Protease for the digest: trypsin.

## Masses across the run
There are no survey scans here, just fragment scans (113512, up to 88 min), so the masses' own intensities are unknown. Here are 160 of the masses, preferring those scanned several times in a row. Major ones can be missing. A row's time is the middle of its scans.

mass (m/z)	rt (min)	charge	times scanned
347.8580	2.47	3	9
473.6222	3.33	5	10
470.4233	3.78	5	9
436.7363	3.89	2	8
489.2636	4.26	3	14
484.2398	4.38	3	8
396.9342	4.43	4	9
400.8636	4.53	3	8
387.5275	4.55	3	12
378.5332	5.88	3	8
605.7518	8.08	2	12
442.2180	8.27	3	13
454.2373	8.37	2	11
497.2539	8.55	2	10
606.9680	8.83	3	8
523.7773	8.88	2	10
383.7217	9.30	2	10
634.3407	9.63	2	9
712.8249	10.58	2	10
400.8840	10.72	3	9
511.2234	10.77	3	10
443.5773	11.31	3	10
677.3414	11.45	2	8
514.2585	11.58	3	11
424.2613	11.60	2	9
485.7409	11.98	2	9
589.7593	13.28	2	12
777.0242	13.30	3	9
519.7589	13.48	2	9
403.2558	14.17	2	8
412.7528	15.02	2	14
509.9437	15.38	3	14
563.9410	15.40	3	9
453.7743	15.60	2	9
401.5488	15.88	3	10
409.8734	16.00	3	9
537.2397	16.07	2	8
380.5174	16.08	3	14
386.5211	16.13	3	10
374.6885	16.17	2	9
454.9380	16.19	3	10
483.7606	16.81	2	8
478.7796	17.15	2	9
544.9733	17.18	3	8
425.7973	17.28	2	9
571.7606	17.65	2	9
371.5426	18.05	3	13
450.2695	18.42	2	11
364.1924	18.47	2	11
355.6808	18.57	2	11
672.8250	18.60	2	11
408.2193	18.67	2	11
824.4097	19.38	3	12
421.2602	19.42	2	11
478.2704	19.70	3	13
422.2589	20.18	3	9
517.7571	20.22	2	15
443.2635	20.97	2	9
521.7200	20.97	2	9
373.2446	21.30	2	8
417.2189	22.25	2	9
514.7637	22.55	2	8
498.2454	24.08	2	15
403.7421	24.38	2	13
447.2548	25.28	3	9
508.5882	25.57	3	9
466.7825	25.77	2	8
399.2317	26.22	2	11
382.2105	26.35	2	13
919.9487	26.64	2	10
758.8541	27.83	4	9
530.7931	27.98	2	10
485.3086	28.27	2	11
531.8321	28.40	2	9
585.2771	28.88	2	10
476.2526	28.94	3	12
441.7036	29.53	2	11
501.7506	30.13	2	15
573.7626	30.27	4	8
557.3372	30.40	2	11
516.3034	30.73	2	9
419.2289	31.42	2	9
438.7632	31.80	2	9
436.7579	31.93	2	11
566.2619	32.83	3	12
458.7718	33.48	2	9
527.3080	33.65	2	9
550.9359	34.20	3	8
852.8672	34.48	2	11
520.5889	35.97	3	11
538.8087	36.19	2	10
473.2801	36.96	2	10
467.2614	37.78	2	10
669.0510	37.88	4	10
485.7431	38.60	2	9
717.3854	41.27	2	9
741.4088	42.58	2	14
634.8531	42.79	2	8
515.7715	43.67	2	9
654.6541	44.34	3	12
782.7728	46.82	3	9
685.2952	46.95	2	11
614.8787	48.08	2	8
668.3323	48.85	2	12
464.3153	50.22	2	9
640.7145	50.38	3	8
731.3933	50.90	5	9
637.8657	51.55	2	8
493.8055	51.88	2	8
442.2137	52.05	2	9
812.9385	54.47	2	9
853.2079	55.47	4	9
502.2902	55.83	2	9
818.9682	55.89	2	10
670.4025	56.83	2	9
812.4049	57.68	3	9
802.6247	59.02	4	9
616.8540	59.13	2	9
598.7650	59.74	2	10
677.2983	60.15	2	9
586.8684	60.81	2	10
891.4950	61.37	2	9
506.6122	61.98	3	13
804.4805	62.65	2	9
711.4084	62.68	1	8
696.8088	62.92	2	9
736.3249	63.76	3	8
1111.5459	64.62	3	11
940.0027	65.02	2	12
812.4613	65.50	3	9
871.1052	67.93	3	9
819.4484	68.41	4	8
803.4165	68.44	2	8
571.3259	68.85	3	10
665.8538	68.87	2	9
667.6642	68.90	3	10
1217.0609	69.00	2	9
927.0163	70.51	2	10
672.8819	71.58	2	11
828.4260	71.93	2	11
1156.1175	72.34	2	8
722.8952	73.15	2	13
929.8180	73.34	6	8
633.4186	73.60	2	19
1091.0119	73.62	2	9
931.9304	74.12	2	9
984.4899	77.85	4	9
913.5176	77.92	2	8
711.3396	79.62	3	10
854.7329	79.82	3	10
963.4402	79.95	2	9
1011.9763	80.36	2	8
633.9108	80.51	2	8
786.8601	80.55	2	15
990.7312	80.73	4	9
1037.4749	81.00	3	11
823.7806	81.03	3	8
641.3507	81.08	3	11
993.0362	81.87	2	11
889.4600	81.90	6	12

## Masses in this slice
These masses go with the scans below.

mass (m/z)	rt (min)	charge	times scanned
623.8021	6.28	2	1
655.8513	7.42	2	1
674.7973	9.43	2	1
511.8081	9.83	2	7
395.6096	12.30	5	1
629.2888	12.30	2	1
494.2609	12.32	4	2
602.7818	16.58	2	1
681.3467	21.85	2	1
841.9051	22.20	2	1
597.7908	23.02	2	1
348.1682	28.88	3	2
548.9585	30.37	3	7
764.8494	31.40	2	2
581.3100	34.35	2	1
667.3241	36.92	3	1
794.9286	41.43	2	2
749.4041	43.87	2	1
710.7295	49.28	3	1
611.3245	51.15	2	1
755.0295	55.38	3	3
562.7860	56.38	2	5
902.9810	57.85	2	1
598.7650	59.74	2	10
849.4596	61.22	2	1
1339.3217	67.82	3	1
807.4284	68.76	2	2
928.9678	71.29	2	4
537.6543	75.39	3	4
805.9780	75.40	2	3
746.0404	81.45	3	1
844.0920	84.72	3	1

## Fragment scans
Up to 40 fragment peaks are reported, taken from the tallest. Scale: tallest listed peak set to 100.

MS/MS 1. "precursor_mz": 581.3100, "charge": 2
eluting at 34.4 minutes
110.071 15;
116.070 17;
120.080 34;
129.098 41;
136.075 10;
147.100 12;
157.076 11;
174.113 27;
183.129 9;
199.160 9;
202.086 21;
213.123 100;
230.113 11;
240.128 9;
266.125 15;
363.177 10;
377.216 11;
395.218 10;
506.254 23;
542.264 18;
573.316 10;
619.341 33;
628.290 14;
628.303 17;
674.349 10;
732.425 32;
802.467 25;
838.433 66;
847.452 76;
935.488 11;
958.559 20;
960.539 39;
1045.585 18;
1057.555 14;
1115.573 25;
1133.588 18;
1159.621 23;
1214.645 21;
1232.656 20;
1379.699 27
Peptide call: NSLDLLETTR, 0.99
Peak assignments: 377.216 -> y3; 506.254 -> y4; 619.341 -> y5; 732.425 -> y6; 847.452 -> y7; 960.539 -> y8

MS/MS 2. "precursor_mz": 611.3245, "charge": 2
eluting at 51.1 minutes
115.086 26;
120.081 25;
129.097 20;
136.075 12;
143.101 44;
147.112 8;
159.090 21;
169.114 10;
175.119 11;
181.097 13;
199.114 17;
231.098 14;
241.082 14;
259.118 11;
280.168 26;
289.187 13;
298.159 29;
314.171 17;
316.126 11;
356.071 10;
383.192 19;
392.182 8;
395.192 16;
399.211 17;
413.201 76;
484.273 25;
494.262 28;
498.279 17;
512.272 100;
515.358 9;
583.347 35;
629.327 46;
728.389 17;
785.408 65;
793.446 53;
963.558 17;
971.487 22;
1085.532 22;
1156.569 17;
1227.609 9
Peptide call: EEGIYDLLAAK, 0.90
Peak assignments: 136.075 -> immonium Y; 147.112 -> y1; 231.098 -> a2; 241.082 -> b2-H2O; 289.187 -> y3; 515.358 -> y5; 793.446 -> y7; 963.558 -> y9
Probably co-isolated: AANDSFAANWGVMVSHR/3 at m/z 611.62, with 175.119 -> y1; 399.211 -> y3; 498.279 -> y4; 728.389 -> y6; 785.408 -> y7; 971.487 -> y8; 1085.532 -> y9; 1156.569 -> y10; 1227.609 -> y11

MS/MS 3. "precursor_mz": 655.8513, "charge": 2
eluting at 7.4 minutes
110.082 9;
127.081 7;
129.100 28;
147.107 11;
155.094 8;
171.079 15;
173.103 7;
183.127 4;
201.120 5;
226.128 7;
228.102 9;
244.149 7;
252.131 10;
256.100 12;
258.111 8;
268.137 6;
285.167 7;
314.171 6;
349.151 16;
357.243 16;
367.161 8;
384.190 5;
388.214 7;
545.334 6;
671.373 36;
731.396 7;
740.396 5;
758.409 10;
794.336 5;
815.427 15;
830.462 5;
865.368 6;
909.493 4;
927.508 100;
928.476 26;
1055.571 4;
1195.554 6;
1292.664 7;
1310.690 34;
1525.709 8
Peptide call: [Delta:H(2)C(2)]-DNKPVADSTPLK, 0.35
Peak assignments: 228.102 -> a2; 357.243 -> y3; 367.161 -> b3-NH3; 384.190 -> b3; 545.334 -> y5; 731.396 -> y7; 830.462 -> y8; 909.493 -> y9-H2O; 927.508 -> y9; 1310.690 -> parent

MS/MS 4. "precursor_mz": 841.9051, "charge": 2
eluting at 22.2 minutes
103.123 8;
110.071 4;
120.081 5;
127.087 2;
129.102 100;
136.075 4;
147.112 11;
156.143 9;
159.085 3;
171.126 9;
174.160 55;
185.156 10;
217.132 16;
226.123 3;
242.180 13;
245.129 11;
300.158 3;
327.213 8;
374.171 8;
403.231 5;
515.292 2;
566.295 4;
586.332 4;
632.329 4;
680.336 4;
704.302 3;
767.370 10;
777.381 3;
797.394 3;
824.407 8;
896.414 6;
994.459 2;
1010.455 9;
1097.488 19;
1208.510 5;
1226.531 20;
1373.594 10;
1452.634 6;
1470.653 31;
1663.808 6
Peptide call: LVPFESNESNYGQAK, 0.99
Peak assignments: 120.081 -> immonium F; 129.102 -> y1-H2O; 136.075 -> immonium Y; 147.112 -> y1; 374.171 -> PFE internal; 403.231 -> y4; 566.295 -> y5; 680.336 -> y6; 767.370 -> y7; 896.414 -> y8; 1010.455 -> y9; 1097.488 -> y10; 1208.510 -> y11-H2O; 1226.531 -> y11; 1373.594 -> y12; 1452.634 -> y13-H2O; 1470.653 -> y13

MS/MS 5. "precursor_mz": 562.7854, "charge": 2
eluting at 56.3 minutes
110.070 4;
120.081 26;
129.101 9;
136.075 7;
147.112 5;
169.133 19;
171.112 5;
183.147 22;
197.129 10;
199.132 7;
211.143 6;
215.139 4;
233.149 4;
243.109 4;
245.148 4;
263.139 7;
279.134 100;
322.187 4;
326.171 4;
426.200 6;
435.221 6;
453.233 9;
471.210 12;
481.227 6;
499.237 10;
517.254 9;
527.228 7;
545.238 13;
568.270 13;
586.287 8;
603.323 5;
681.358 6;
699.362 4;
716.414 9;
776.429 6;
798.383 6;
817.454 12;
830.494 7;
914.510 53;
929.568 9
Peptide call: IGGQETLFPY, 0.75
Peak assignments: 120.081 -> immonium F; 136.075 -> immonium Y; 171.112 -> b2; 243.109 -> GGQ internal; 279.134 -> y2; 426.200 -> y3; 568.270 -> b6-H2O; 586.287 -> b6; 681.358 -> b7-H2O; 699.362 -> b7

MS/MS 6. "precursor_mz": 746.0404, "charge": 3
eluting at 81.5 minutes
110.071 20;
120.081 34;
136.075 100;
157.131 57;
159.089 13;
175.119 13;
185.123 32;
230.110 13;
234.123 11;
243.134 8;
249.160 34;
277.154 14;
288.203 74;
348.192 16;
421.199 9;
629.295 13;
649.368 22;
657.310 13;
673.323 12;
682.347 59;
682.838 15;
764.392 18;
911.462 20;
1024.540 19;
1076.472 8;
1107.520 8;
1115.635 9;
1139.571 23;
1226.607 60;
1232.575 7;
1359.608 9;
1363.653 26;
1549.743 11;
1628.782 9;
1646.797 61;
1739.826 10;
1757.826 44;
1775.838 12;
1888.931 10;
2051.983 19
Peptide call: ALYIEPWHSDIFDFVDIR, 0.99
Peak assignments: 110.071 -> immonium H; 120.081 -> immonium F; 136.075 -> immonium Y; 157.131 -> a2; 175.119 -> y1; 243.134 -> IE internal; 249.160 -> LY-CO internal; 277.154 -> LY internal; 288.203 -> y2; 348.192 -> b3; 421.199 -> PWH internal; 649.368 -> y5; 764.392 -> y6; 911.462 -> y7; 1024.540 -> y8; 1139.571 -> y9; 1226.607 -> y10; 1363.653 -> y11; 1549.743 -> y12; 1628.782 -> y13-H2O; 1646.797 -> y13; 1757.826 -> y14-H2O; 1775.838 -> y14; 1888.931 -> y15; 2051.983 -> y16

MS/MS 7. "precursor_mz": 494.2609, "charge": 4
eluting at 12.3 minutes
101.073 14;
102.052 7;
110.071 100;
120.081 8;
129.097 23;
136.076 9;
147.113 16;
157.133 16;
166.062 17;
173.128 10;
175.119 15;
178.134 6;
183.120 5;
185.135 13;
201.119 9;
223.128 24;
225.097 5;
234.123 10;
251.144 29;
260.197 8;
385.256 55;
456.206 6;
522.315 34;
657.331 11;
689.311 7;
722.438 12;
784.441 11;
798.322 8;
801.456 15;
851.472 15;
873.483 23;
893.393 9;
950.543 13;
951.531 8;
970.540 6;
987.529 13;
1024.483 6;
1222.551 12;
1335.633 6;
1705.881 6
Peptide call: LHSYEGHSLVETVHPIR, 0.90
Peak assignments: 110.071 -> immonium H; 136.076 -> immonium Y; 175.119 -> y1; 225.097 -> HS internal; 385.256 -> y3; 456.206 -> b8 2+; 522.315 -> y4; 722.438 -> y6; 851.472 -> y7; 893.393 -> b8-H2O; 950.543 -> y8; 1024.483 -> b9; 1335.633 -> b12-H2O; 1705.881 -> y15-H2O

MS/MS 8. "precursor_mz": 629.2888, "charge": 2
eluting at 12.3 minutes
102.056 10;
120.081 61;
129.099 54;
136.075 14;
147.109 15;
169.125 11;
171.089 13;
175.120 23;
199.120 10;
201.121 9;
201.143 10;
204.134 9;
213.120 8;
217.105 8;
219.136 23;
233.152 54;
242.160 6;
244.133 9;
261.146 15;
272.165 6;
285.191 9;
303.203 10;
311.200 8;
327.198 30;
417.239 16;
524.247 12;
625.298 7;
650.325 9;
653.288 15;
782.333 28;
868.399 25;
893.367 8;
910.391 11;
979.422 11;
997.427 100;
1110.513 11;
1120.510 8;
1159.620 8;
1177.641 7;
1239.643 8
Peptide call: FLSQEEYADR, 0.99
Peak assignments: 102.056 -> immonium E; 120.081 -> immonium F; 136.075 -> immonium Y; 175.120 -> y1; 524.247 -> y4; 653.288 -> y5; 782.333 -> y6; 893.367 -> y7-NH3; 910.391 -> y7; 979.422 -> y8-H2O; 997.427 -> y8; 1110.513 -> y9

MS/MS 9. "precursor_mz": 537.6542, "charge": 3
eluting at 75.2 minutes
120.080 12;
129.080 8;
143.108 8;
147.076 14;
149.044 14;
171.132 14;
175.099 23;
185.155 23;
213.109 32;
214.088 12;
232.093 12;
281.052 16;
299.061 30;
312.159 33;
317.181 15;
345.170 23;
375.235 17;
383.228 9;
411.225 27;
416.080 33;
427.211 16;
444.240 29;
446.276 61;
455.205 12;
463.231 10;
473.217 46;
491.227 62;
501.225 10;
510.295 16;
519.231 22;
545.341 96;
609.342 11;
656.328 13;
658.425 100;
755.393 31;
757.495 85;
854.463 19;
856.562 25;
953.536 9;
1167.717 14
Peptide call: SSGLVPDVVVIVATVR, 0.99
Peak assignments: 147.076 -> a2; 232.093 -> b3; 375.235 -> y3; 411.225 -> VPDV internal; 446.276 -> y4; 510.295 -> PDVVV internal; 545.341 -> y5; 656.328 -> b7; 658.425 -> y6; 755.393 -> b8; 757.495 -> y7; 854.463 -> b9; 856.562 -> y8; 953.536 -> b10; 1167.717 -> y11

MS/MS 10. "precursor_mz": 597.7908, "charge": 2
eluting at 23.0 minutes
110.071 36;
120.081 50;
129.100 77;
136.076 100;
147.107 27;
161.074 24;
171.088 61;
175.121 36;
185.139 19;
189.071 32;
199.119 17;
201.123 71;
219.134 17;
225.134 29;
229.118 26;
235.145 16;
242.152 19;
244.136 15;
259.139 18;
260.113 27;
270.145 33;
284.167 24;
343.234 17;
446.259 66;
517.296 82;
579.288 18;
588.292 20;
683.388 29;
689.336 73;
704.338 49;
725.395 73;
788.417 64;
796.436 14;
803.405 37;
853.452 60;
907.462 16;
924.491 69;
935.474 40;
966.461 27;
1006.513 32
Peptide call: GMAFVTFHER, 0.99
Peak assignments: 110.071 -> immonium H; 120.081 -> immonium F; 161.074 -> a2; 175.121 -> y1; 189.071 -> b2; 588.292 -> y4; 689.336 -> y5; 788.417 -> y6; 935.474 -> y7; 1006.513 -> y8

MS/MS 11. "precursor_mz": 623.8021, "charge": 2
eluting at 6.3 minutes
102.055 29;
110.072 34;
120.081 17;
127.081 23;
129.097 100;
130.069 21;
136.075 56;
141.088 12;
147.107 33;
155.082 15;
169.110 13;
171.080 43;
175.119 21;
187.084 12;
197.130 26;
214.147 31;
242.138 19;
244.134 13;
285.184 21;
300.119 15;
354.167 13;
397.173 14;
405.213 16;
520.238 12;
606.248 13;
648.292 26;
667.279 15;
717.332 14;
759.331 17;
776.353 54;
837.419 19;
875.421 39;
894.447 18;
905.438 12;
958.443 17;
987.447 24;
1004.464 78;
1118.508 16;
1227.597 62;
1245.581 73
Peptide call: QIEVQQDTER as its M+1 isotope, 0.45; alternatively Q[Deamidated]IEVQQDTER, 0.45
Peak assignments under the best match: 102.055 -> immonium E; 175.119 -> y1; 354.167 -> b3-NH3; 405.213 -> y3; 520.238 -> y4; 648.292 -> y5; 759.331 -> y6-NH3; 776.353 -> y6; 875.421 -> y7; 987.447 -> y8-NH3; 1004.464 -> y8

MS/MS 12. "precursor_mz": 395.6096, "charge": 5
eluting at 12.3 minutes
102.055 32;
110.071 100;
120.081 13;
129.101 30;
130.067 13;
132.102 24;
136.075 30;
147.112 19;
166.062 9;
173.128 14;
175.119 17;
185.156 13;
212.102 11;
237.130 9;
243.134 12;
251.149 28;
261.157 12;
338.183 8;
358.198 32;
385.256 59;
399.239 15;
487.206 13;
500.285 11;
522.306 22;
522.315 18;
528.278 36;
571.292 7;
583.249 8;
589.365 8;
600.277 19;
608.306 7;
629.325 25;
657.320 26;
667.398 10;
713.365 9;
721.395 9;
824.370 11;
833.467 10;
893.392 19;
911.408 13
Same neutral mass as scan 7, at another charge and at about the same time. Recurring here: that scan's y1, y3 and y4.
Peptide call: LHSYEGHSLVETVHPIR, 0.90
Peak assignments: 102.055 -> immonium E; 110.071 -> immonium H; 136.075 -> immonium Y; 175.119 -> y1; 251.149 -> b2; 338.183 -> b3; 385.256 -> y3; 522.315 -> y4; 824.370 -> b7; 833.467 -> y7-H2O; 893.392 -> b8-H2O; 911.408 -> b8

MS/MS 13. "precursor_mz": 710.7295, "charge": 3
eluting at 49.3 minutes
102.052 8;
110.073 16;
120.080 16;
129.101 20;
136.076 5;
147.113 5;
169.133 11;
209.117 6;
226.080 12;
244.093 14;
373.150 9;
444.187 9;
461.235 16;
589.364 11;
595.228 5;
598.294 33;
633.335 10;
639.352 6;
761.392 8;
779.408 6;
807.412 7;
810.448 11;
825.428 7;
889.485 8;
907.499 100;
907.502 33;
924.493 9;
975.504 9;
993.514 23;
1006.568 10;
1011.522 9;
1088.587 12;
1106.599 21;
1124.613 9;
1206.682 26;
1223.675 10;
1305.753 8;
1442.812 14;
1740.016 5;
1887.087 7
Peptide call: ENFALIHVSLVPVIHGEQK, 0.99
Peak assignments: 110.073 -> immonium H; 120.080 -> immonium F; 129.101 -> y1-H2O; 147.113 -> y1; 226.080 -> b2-H2O; 244.093 -> b2; 373.150 -> b3-H2O; 444.187 -> b4-H2O; 461.235 -> y4; 598.294 -> y5; 633.335 -> PVIHGE internal; 807.412 -> b7-H2O; 810.448 -> y7; 825.428 -> b7; 889.485 -> y8-H2O; 907.499 -> y8; 924.493 -> b8; 993.514 -> b9-H2O; 1006.568 -> y9; 1011.522 -> b9; 1106.599 -> b10-H2O; 1124.613 -> b10; 1206.682 -> y11; 1223.675 -> b11; 1305.753 -> y12; 1442.812 -> y13; 1740.016 -> y16; 1887.087 -> y17

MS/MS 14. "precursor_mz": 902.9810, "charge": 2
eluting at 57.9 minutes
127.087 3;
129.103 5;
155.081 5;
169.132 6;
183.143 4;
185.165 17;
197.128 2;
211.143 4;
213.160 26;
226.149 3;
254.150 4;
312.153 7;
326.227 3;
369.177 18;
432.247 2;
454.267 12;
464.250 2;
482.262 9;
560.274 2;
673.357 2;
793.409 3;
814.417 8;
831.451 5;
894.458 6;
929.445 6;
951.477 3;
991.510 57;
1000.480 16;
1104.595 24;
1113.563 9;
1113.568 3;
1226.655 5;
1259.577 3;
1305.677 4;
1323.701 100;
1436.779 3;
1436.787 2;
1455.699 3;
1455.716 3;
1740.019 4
Peptide call: GPVDIPLIADTNHSLSR, 0.99
Peak assignments: 127.087 -> a2; 155.081 -> b2; 169.132 -> PV-CO internal; 197.128 -> PV internal; 211.143 -> IP internal; 254.150 -> b3; 312.153 -> PVD internal; 369.177 -> b4; 454.267 -> a5; 464.250 -> b5-H2O; 482.262 -> b5; 814.417 -> y7; 929.445 -> y8; 1000.480 -> y9; 1113.563 -> y10; 1226.655 -> y11; 1323.701 -> y12; 1436.787 -> y13

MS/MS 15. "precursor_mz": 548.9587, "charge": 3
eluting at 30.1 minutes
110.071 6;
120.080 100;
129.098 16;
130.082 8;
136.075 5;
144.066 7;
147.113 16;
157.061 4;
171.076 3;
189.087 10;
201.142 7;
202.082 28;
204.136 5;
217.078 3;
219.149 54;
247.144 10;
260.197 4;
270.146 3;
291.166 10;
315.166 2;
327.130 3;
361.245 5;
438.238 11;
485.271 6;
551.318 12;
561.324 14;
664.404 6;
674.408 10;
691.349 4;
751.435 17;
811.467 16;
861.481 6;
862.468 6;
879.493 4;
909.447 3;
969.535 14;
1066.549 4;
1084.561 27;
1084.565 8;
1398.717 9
Peptide call: FVSNIDGTHIAETLK, 0.50; alternatively FVSNIDGTHLAETLK, 0.50
Peak assignments under the best match: 110.071 -> immonium H; 120.080 -> immonium F; 147.113 -> y1; 202.082 -> SN internal; 219.149 -> a2; 247.144 -> b2; 260.197 -> y2; 315.166 -> SNI internal; 361.245 -> y3; 485.271 -> y9 2+; 561.324 -> y5; 674.408 -> y6; 691.349 -> y13-NH3 2+; 811.467 -> y7; 969.535 -> y9; 1084.565 -> y10; 1398.717 -> y13

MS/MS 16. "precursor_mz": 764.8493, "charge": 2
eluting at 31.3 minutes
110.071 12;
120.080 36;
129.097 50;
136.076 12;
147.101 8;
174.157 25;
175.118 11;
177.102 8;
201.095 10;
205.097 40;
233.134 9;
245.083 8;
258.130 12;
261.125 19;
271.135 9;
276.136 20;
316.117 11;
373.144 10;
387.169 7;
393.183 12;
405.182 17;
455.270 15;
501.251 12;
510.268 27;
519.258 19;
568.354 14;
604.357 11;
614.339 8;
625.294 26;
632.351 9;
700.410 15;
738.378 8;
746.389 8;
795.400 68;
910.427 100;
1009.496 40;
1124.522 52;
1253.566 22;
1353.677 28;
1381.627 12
Peptide call: FGAEDVDGIDTAYR, 0.99
Peak assignments: 120.080 -> immonium F; 136.076 -> immonium Y; 175.118 -> y1; 177.102 -> a2; 205.097 -> b2; 276.136 -> b3; 316.117 -> AED internal; 387.169 -> b4-H2O; 405.182 -> b4; 510.268 -> y4; 625.294 -> y5; 738.378 -> y6; 795.400 -> y7; 910.427 -> y8; 1009.496 -> y9; 1124.522 -> y10; 1253.566 -> y11; 1381.627 -> y13

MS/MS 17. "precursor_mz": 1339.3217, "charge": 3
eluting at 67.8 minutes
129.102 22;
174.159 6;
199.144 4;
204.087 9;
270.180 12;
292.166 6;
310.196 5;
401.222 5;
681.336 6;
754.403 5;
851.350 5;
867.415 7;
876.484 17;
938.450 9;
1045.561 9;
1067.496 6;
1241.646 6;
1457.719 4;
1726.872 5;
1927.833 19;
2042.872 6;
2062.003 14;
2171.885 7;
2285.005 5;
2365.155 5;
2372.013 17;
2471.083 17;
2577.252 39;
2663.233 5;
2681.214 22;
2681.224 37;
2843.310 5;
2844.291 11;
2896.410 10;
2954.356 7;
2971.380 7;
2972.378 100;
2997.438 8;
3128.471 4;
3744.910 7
Peptide call: VVAMLQQDMTGYVPDADSEHVGVITDYTTPGLTDFVK as its M+3 isotope, 0.85
Peak assignments: 129.102 -> y1-H2O; 199.144 -> b2; 270.180 -> b3; 401.222 -> b4; 876.484 -> y8; 1241.646 -> y11; 1457.719 -> y13; 1726.872 -> y16; 2365.155 -> y22; 2577.252 -> y24; 2896.410 -> y27; 2997.438 -> y28; 3128.471 -> y29

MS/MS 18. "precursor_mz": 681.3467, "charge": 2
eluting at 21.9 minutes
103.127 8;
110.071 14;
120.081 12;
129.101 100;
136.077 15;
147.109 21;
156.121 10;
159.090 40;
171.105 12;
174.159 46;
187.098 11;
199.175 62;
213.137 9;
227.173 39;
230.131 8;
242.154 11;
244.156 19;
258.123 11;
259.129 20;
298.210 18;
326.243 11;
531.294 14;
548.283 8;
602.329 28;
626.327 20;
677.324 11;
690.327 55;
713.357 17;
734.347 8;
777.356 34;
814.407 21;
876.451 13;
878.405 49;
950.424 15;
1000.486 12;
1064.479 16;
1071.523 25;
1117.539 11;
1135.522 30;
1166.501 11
Peptide call: LIAWTSPQNM[Oxidation]GK, 0.90
Peak assignments: 129.101 -> y1-H2O; 159.090 -> immonium W; 227.173 -> b2; 298.210 -> b3; 626.327 -> y6-CH4SO; 690.327 -> y6; 713.357 -> y7-CH4SO; 777.356 -> y7; 814.407 -> y8-CH4SO; 878.405 -> y8; 1000.486 -> y9-CH4SO; 1064.479 -> y9; 1071.523 -> y10-CH4SO; 1135.522 -> y10

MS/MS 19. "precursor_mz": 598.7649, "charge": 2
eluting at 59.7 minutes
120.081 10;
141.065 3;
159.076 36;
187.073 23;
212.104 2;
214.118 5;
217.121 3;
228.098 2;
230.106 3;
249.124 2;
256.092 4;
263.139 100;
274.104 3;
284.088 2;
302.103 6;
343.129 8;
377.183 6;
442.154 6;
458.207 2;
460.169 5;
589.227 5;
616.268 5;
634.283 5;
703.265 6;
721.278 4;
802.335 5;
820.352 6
Peptide call: DADGTFNVNPF, 0.99
Peak assignments: 120.081 -> immonium F; 159.076 -> a2; 187.073 -> b2; 212.104 -> NP internal; 214.118 -> NV internal; 249.124 -> TF internal; 263.139 -> y2; 274.104 -> a3; 284.088 -> b3-H2O; 302.103 -> b3; 377.183 -> y3; 442.154 -> b5-H2O; 460.169 -> b5; 589.227 -> b6-H2O; 703.265 -> b7-H2O; 721.278 -> b7; 802.335 -> b8-H2O; 820.352 -> b8

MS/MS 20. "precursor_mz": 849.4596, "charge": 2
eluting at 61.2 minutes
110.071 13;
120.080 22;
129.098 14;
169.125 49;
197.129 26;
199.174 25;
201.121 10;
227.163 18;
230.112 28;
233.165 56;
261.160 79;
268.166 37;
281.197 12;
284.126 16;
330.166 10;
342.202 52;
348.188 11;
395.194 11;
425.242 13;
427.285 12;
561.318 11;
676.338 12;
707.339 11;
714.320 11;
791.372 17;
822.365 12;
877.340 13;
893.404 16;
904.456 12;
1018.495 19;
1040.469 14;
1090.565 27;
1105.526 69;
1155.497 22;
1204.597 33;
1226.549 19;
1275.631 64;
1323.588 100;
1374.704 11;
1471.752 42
Peptide call: LIPVAVSNLDDISWR, 0.90
Peak assignments: 268.166 -> PVA internal; 561.318 -> y4; 676.338 -> y5; 791.372 -> y6; 904.456 -> y7; 1018.495 -> y8; 1105.526 -> y9; 1204.597 -> y10; 1275.631 -> y11; 1374.704 -> y12; 1471.752 -> y13

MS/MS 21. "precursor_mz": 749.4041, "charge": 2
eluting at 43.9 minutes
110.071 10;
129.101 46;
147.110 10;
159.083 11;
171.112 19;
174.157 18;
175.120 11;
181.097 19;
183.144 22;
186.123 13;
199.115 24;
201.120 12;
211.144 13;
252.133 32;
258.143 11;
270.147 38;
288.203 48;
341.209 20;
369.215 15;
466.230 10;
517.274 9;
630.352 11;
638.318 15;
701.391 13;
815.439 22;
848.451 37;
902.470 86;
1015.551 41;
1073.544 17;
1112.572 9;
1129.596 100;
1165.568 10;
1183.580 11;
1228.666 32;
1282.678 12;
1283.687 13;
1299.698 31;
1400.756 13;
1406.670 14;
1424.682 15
Peptide call: PTAVNLSNAINDIR, 0.99
Peak assignments: 171.112 -> a2; 175.120 -> y1; 181.097 -> b2-H2O; 252.133 -> b3-H2O; 270.147 -> b3; 288.203 -> y2; 369.215 -> b4; 466.230 -> b5-NH3; 517.274 -> y4; 630.352 -> y5; 701.391 -> y6; 815.439 -> y7; 902.470 -> y8; 1015.551 -> y9; 1112.572 -> y10-NH3; 1129.596 -> y10; 1228.666 -> y11; 1282.678 -> y12-NH3; 1283.687 -> y12-NH3 M+1; 1299.698 -> y12; 1400.756 -> y13

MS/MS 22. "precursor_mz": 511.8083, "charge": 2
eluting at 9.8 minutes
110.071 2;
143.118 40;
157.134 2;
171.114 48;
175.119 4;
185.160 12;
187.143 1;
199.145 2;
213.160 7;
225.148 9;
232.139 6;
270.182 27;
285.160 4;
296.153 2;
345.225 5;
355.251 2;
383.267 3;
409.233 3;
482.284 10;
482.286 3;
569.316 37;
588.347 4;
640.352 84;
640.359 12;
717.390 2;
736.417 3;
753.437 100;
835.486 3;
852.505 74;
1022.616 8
Peptide call: AVVLASHLGR, 0.90; alternatively IGVLTLHNR, 0.05
Peak assignments under the best match: 110.071 -> immonium H; 143.118 -> a2; 171.114 -> b2; 175.119 -> y1; 199.145 -> VV internal; 213.160 -> VL internal; 232.139 -> y2; 270.182 -> b3; 285.160 -> y5 2+; 345.225 -> y3; 383.267 -> b4; 482.284 -> y4; 569.316 -> y5; 640.352 -> y6; 736.417 -> y7-NH3; 753.437 -> y7; 835.486 -> y8-NH3; 852.505 -> y8; 1022.616 -> parent

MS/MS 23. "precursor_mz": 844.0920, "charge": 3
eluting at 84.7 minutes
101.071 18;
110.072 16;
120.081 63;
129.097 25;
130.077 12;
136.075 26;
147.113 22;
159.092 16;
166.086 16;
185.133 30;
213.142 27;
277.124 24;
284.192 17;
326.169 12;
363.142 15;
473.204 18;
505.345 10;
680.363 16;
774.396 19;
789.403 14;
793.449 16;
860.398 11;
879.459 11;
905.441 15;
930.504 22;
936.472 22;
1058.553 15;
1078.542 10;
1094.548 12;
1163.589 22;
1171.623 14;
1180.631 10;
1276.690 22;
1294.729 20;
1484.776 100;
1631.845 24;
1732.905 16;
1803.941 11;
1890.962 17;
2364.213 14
Peptide call: QTLM[Oxidation]FSATFPSEIQHLASDFLK as its M+3 isotope, 0.85
Peak assignments: 101.071 -> a1; 110.072 -> immonium H; 120.081 -> immonium F; 147.113 -> y1; 326.169 -> b3-NH3; 473.204 -> b4-NH3; 680.363 -> y6; 793.449 -> y7; 930.504 -> y8; 1058.553 -> y9; 1484.776 -> y13; 1631.845 -> y14; 1732.905 -> y15; 1803.941 -> y16; 1890.962 -> y17

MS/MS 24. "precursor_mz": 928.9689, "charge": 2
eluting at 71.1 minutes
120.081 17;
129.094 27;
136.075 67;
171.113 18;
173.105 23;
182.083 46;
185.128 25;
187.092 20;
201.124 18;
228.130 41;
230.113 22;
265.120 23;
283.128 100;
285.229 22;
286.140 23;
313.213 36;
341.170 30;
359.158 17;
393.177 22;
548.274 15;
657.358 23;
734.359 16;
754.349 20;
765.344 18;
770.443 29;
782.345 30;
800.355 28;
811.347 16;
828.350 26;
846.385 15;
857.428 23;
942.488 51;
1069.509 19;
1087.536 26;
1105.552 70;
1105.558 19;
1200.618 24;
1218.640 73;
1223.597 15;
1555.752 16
Peptide call: VAGITTNIGDYLVEGATY, 0.99
Peak assignments: 136.075 -> immonium Y; 171.113 -> b2; 182.083 -> y1; 228.130 -> b3; 230.113 -> GAT internal; 265.120 -> y2-H2O; 283.128 -> y2; 286.140 -> IGD internal; 359.158 -> EGAT internal; 393.177 -> y4-H2O; 657.358 -> b7; 770.443 -> b8; 942.488 -> b10; 1087.536 -> b11-H2O; 1105.552 -> b11; 1200.618 -> b12-H2O; 1218.640 -> b12

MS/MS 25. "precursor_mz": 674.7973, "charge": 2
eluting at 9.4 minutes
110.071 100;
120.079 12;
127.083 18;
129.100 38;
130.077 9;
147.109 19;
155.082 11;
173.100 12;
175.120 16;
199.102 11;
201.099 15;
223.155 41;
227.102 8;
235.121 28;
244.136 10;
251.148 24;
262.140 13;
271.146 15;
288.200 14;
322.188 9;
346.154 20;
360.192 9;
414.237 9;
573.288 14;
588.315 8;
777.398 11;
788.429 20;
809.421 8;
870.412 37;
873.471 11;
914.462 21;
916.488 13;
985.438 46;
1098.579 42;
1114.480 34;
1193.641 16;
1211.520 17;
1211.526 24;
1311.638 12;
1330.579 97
Peptide call: HPEN[Deamidated]GGFAEYAR, 0.85
Peak assignments: 110.071 -> immonium H; 120.079 -> immonium F; 175.120 -> y1; 235.121 -> b2; 346.154 -> b3-H2O; 870.412 -> y8; 985.438 -> y9; 1114.480 -> y10; 1211.526 -> y11

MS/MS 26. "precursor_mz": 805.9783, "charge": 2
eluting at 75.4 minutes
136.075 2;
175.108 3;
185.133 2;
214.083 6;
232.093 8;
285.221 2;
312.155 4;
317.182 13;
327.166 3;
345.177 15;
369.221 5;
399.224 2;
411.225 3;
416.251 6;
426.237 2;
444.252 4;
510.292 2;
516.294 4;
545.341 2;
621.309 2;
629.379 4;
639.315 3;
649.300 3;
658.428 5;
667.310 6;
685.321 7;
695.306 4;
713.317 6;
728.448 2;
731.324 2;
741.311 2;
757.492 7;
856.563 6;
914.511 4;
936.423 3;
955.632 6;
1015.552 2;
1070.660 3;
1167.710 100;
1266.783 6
Same neutral mass as scan 9, in a different charge state and at about the same time. The peaks in common include scan 9's b3, y5, y6, y7, y8 and y11.
Peptide call: SSGLVPDVVVIVATVR, 0.99
Peak assignments: 214.083 -> b3-H2O; 232.093 -> b3; 312.155 -> VPD internal; 317.182 -> a4; 327.166 -> b4-H2O; 345.177 -> b4; 411.225 -> VPDV internal; 426.237 -> b5-H2O; 510.292 -> PDVVV internal; 545.341 -> y5; 658.428 -> y6; 757.492 -> y7; 856.563 -> y8; 955.632 -> y9; 1070.660 -> y10; 1167.710 -> y11; 1266.783 -> y12

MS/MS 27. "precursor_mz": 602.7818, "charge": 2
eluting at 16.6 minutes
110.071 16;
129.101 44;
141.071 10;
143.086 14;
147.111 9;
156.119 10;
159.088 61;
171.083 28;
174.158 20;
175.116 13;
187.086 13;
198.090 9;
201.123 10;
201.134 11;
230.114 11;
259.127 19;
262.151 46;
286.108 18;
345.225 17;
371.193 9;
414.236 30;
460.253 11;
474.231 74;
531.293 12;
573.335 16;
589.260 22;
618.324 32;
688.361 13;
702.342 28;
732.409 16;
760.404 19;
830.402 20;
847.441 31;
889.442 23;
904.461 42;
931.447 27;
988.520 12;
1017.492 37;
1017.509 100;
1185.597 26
Peptide call: WSTQIDPDSR, 0.99
Peak assignments: 262.151 -> y2; 474.231 -> y4; 589.260 -> y5; 702.342 -> y6; 830.402 -> y7; 931.447 -> y8

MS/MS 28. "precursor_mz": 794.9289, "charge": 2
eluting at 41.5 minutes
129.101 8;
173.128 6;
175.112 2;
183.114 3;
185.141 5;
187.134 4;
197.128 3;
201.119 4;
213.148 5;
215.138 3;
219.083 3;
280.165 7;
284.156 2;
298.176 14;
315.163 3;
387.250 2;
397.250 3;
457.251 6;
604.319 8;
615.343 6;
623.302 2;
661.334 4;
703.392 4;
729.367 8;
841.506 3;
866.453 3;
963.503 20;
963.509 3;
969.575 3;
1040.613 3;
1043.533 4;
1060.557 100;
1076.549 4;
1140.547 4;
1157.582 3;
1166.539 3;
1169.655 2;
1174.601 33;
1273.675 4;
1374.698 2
Peptide call: LTTVNPPYVFGPQR, 0.99
Peak assignments: 197.128 -> b2-H2O; 215.138 -> b2; 298.176 -> b3-H2O; 315.163 -> TVN internal; 457.251 -> y4; 604.319 -> y5; 661.334 -> PPYVFG internal; 703.392 -> y6; 866.453 -> y7; 963.503 -> y8; 1043.533 -> y9-NH3; 1060.557 -> y9; 1157.582 -> y10-NH3; 1174.601 -> y10; 1273.675 -> y11

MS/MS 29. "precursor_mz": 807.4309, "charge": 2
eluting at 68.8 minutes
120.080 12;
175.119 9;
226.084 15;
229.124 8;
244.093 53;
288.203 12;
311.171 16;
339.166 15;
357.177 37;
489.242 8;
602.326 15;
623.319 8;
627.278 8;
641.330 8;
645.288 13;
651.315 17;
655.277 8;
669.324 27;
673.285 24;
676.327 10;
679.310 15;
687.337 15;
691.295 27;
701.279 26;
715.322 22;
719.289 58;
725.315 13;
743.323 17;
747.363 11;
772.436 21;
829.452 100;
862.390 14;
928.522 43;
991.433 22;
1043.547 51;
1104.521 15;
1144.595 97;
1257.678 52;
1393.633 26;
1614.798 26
Peptide call: ENILTDVGGILNEAR, 0.99
Peak assignments: 175.119 -> y1; 226.084 -> b2-H2O; 244.093 -> b2; 339.166 -> b3-H2O; 357.177 -> b3; 489.242 -> y4; 602.326 -> y5; 772.436 -> y7; 829.452 -> y8; 928.522 -> y9; 1043.547 -> y10; 1144.595 -> y11; 1257.678 -> y12
Probably co-isolated: VEAALADAFSTLQIEDASADDLR/3 at m/z 807.73, with 288.203 -> y2; 676.327 -> y6; 747.363 -> y7; 862.390 -> y8; 991.433 -> y9; 1104.521 -> y10

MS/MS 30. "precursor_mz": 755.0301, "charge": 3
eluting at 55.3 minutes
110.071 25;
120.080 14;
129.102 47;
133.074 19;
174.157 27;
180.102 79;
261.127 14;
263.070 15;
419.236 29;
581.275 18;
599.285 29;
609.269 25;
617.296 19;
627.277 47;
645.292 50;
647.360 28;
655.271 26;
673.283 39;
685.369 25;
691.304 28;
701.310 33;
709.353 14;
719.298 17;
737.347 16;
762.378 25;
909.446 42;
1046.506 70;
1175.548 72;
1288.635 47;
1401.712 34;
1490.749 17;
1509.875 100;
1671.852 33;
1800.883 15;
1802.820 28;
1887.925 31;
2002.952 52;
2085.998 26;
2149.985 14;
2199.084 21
Peptide call: IM[Oxidation]DSEGNVLIEHFDVEPFR, 0.99
Peak assignments: 110.071 -> immonium H; 120.080 -> immonium F; 261.127 -> b2; 263.070 -> M[Oxidation]D internal; 419.236 -> y3; 762.378 -> y6; 909.446 -> y7; 1046.506 -> y8; 1175.548 -> y9; 1288.635 -> y10; 1401.712 -> y11; 1671.852 -> y14; 1800.883 -> y15; 1887.925 -> y16; 2002.952 -> y17; 2085.998 -> y18-CH4SO; 2149.985 -> y18

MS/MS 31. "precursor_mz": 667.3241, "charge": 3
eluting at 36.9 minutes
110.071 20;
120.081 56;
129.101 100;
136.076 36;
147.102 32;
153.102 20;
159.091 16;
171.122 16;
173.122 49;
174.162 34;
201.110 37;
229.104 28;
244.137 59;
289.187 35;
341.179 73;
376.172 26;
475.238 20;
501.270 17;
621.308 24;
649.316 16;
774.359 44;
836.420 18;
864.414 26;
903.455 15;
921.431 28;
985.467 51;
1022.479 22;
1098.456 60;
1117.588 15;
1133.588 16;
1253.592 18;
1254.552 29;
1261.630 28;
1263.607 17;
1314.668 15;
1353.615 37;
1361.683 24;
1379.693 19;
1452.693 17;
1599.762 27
Peptide call: GWNVNHGVITFGTDAGPEK as its M+1 isotope, 0.85
Peak assignments: 110.071 -> immonium H; 120.081 -> immonium F; 129.101 -> y1-H2O; 159.091 -> immonium W; 501.270 -> y5; 774.359 -> y8; 836.420 -> a8; 864.414 -> b8; 921.431 -> y9; 1022.479 -> y10

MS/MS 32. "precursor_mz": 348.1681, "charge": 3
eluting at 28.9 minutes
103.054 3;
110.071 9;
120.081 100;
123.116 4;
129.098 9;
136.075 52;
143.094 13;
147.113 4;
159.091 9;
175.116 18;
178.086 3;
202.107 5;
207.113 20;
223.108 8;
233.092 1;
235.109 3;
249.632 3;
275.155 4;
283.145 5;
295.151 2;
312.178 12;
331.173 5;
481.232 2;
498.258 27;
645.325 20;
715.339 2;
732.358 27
Peptide call: FYSFWHR, 0.99
Peak assignments: 110.071 -> immonium H; 120.081 -> immonium F; 136.075 -> immonium Y; 159.091 -> immonium W; 207.113 -> SF-CO internal; 235.109 -> SF internal; 249.632 -> y3 2+; 283.145 -> a2; 295.151 -> y2-NH3; 312.178 -> y2; 481.232 -> y3-NH3; 498.258 -> y3; 645.325 -> y4; 732.358 -> y5

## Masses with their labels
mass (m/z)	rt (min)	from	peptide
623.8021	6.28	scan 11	QIEVQQDTER as its M+1 isotope (uncertain)
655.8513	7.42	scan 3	[Delta:H(2)C(2)]-DNKPVADSTPLK (only a guess)
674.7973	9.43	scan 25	HPEN[Deamidated]GGFAEYAR
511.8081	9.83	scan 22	AVVLASHLGR
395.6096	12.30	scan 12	LHSYEGHSLVETVHPIR
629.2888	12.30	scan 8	FLSQEEYADR
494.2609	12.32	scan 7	LHSYEGHSLVETVHPIR
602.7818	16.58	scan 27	WSTQIDPDSR
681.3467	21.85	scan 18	LIAWTSPQNM[Oxidation]GK
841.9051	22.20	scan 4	LVPFESNESNYGQAK
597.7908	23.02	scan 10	GMAFVTFHER
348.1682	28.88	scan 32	FYSFWHR
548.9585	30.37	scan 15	FVSNIDGTHIAETLK (I or L uncertain)
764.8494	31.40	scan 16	FGAEDVDGIDTAYR
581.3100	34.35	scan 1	NSLDLLETTR
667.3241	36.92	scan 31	GWNVNHGVITFGTDAGPEK as its M+1 isotope
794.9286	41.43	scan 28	LTTVNPPYVFGPQR
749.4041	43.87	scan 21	PTAVNLSNAINDIR
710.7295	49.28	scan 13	ENFALIHVSLVPVIHGEQK
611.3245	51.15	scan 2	EEGIYDLLAAK
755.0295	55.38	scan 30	IM[Oxidation]DSEGNVLIEHFDVEPFR
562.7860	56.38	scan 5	IGGQETLFPY (uncertain)
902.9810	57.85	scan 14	GPVDIPLIADTNHSLSR
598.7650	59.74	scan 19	DADGTFNVNPF
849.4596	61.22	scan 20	LIPVAVSNLDDISWR
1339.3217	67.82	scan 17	VVAMLQQDMTGYVPDADSEHVGVITDYTTPGLTDFVK as its M+3 isotope
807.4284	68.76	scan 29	ENILTDVGGILNEAR
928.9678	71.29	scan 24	VAGITTNIGDYLVEGATY
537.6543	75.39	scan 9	SSGLVPDVVVIVATVR
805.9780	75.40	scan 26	SSGLVPDVVVIVATVR
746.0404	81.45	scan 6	ALYIEPWHSDIFDFVDIR
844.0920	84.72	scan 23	QTLM[Oxidation]FSATFPSEIQHLASDFLK as its M+3 isotope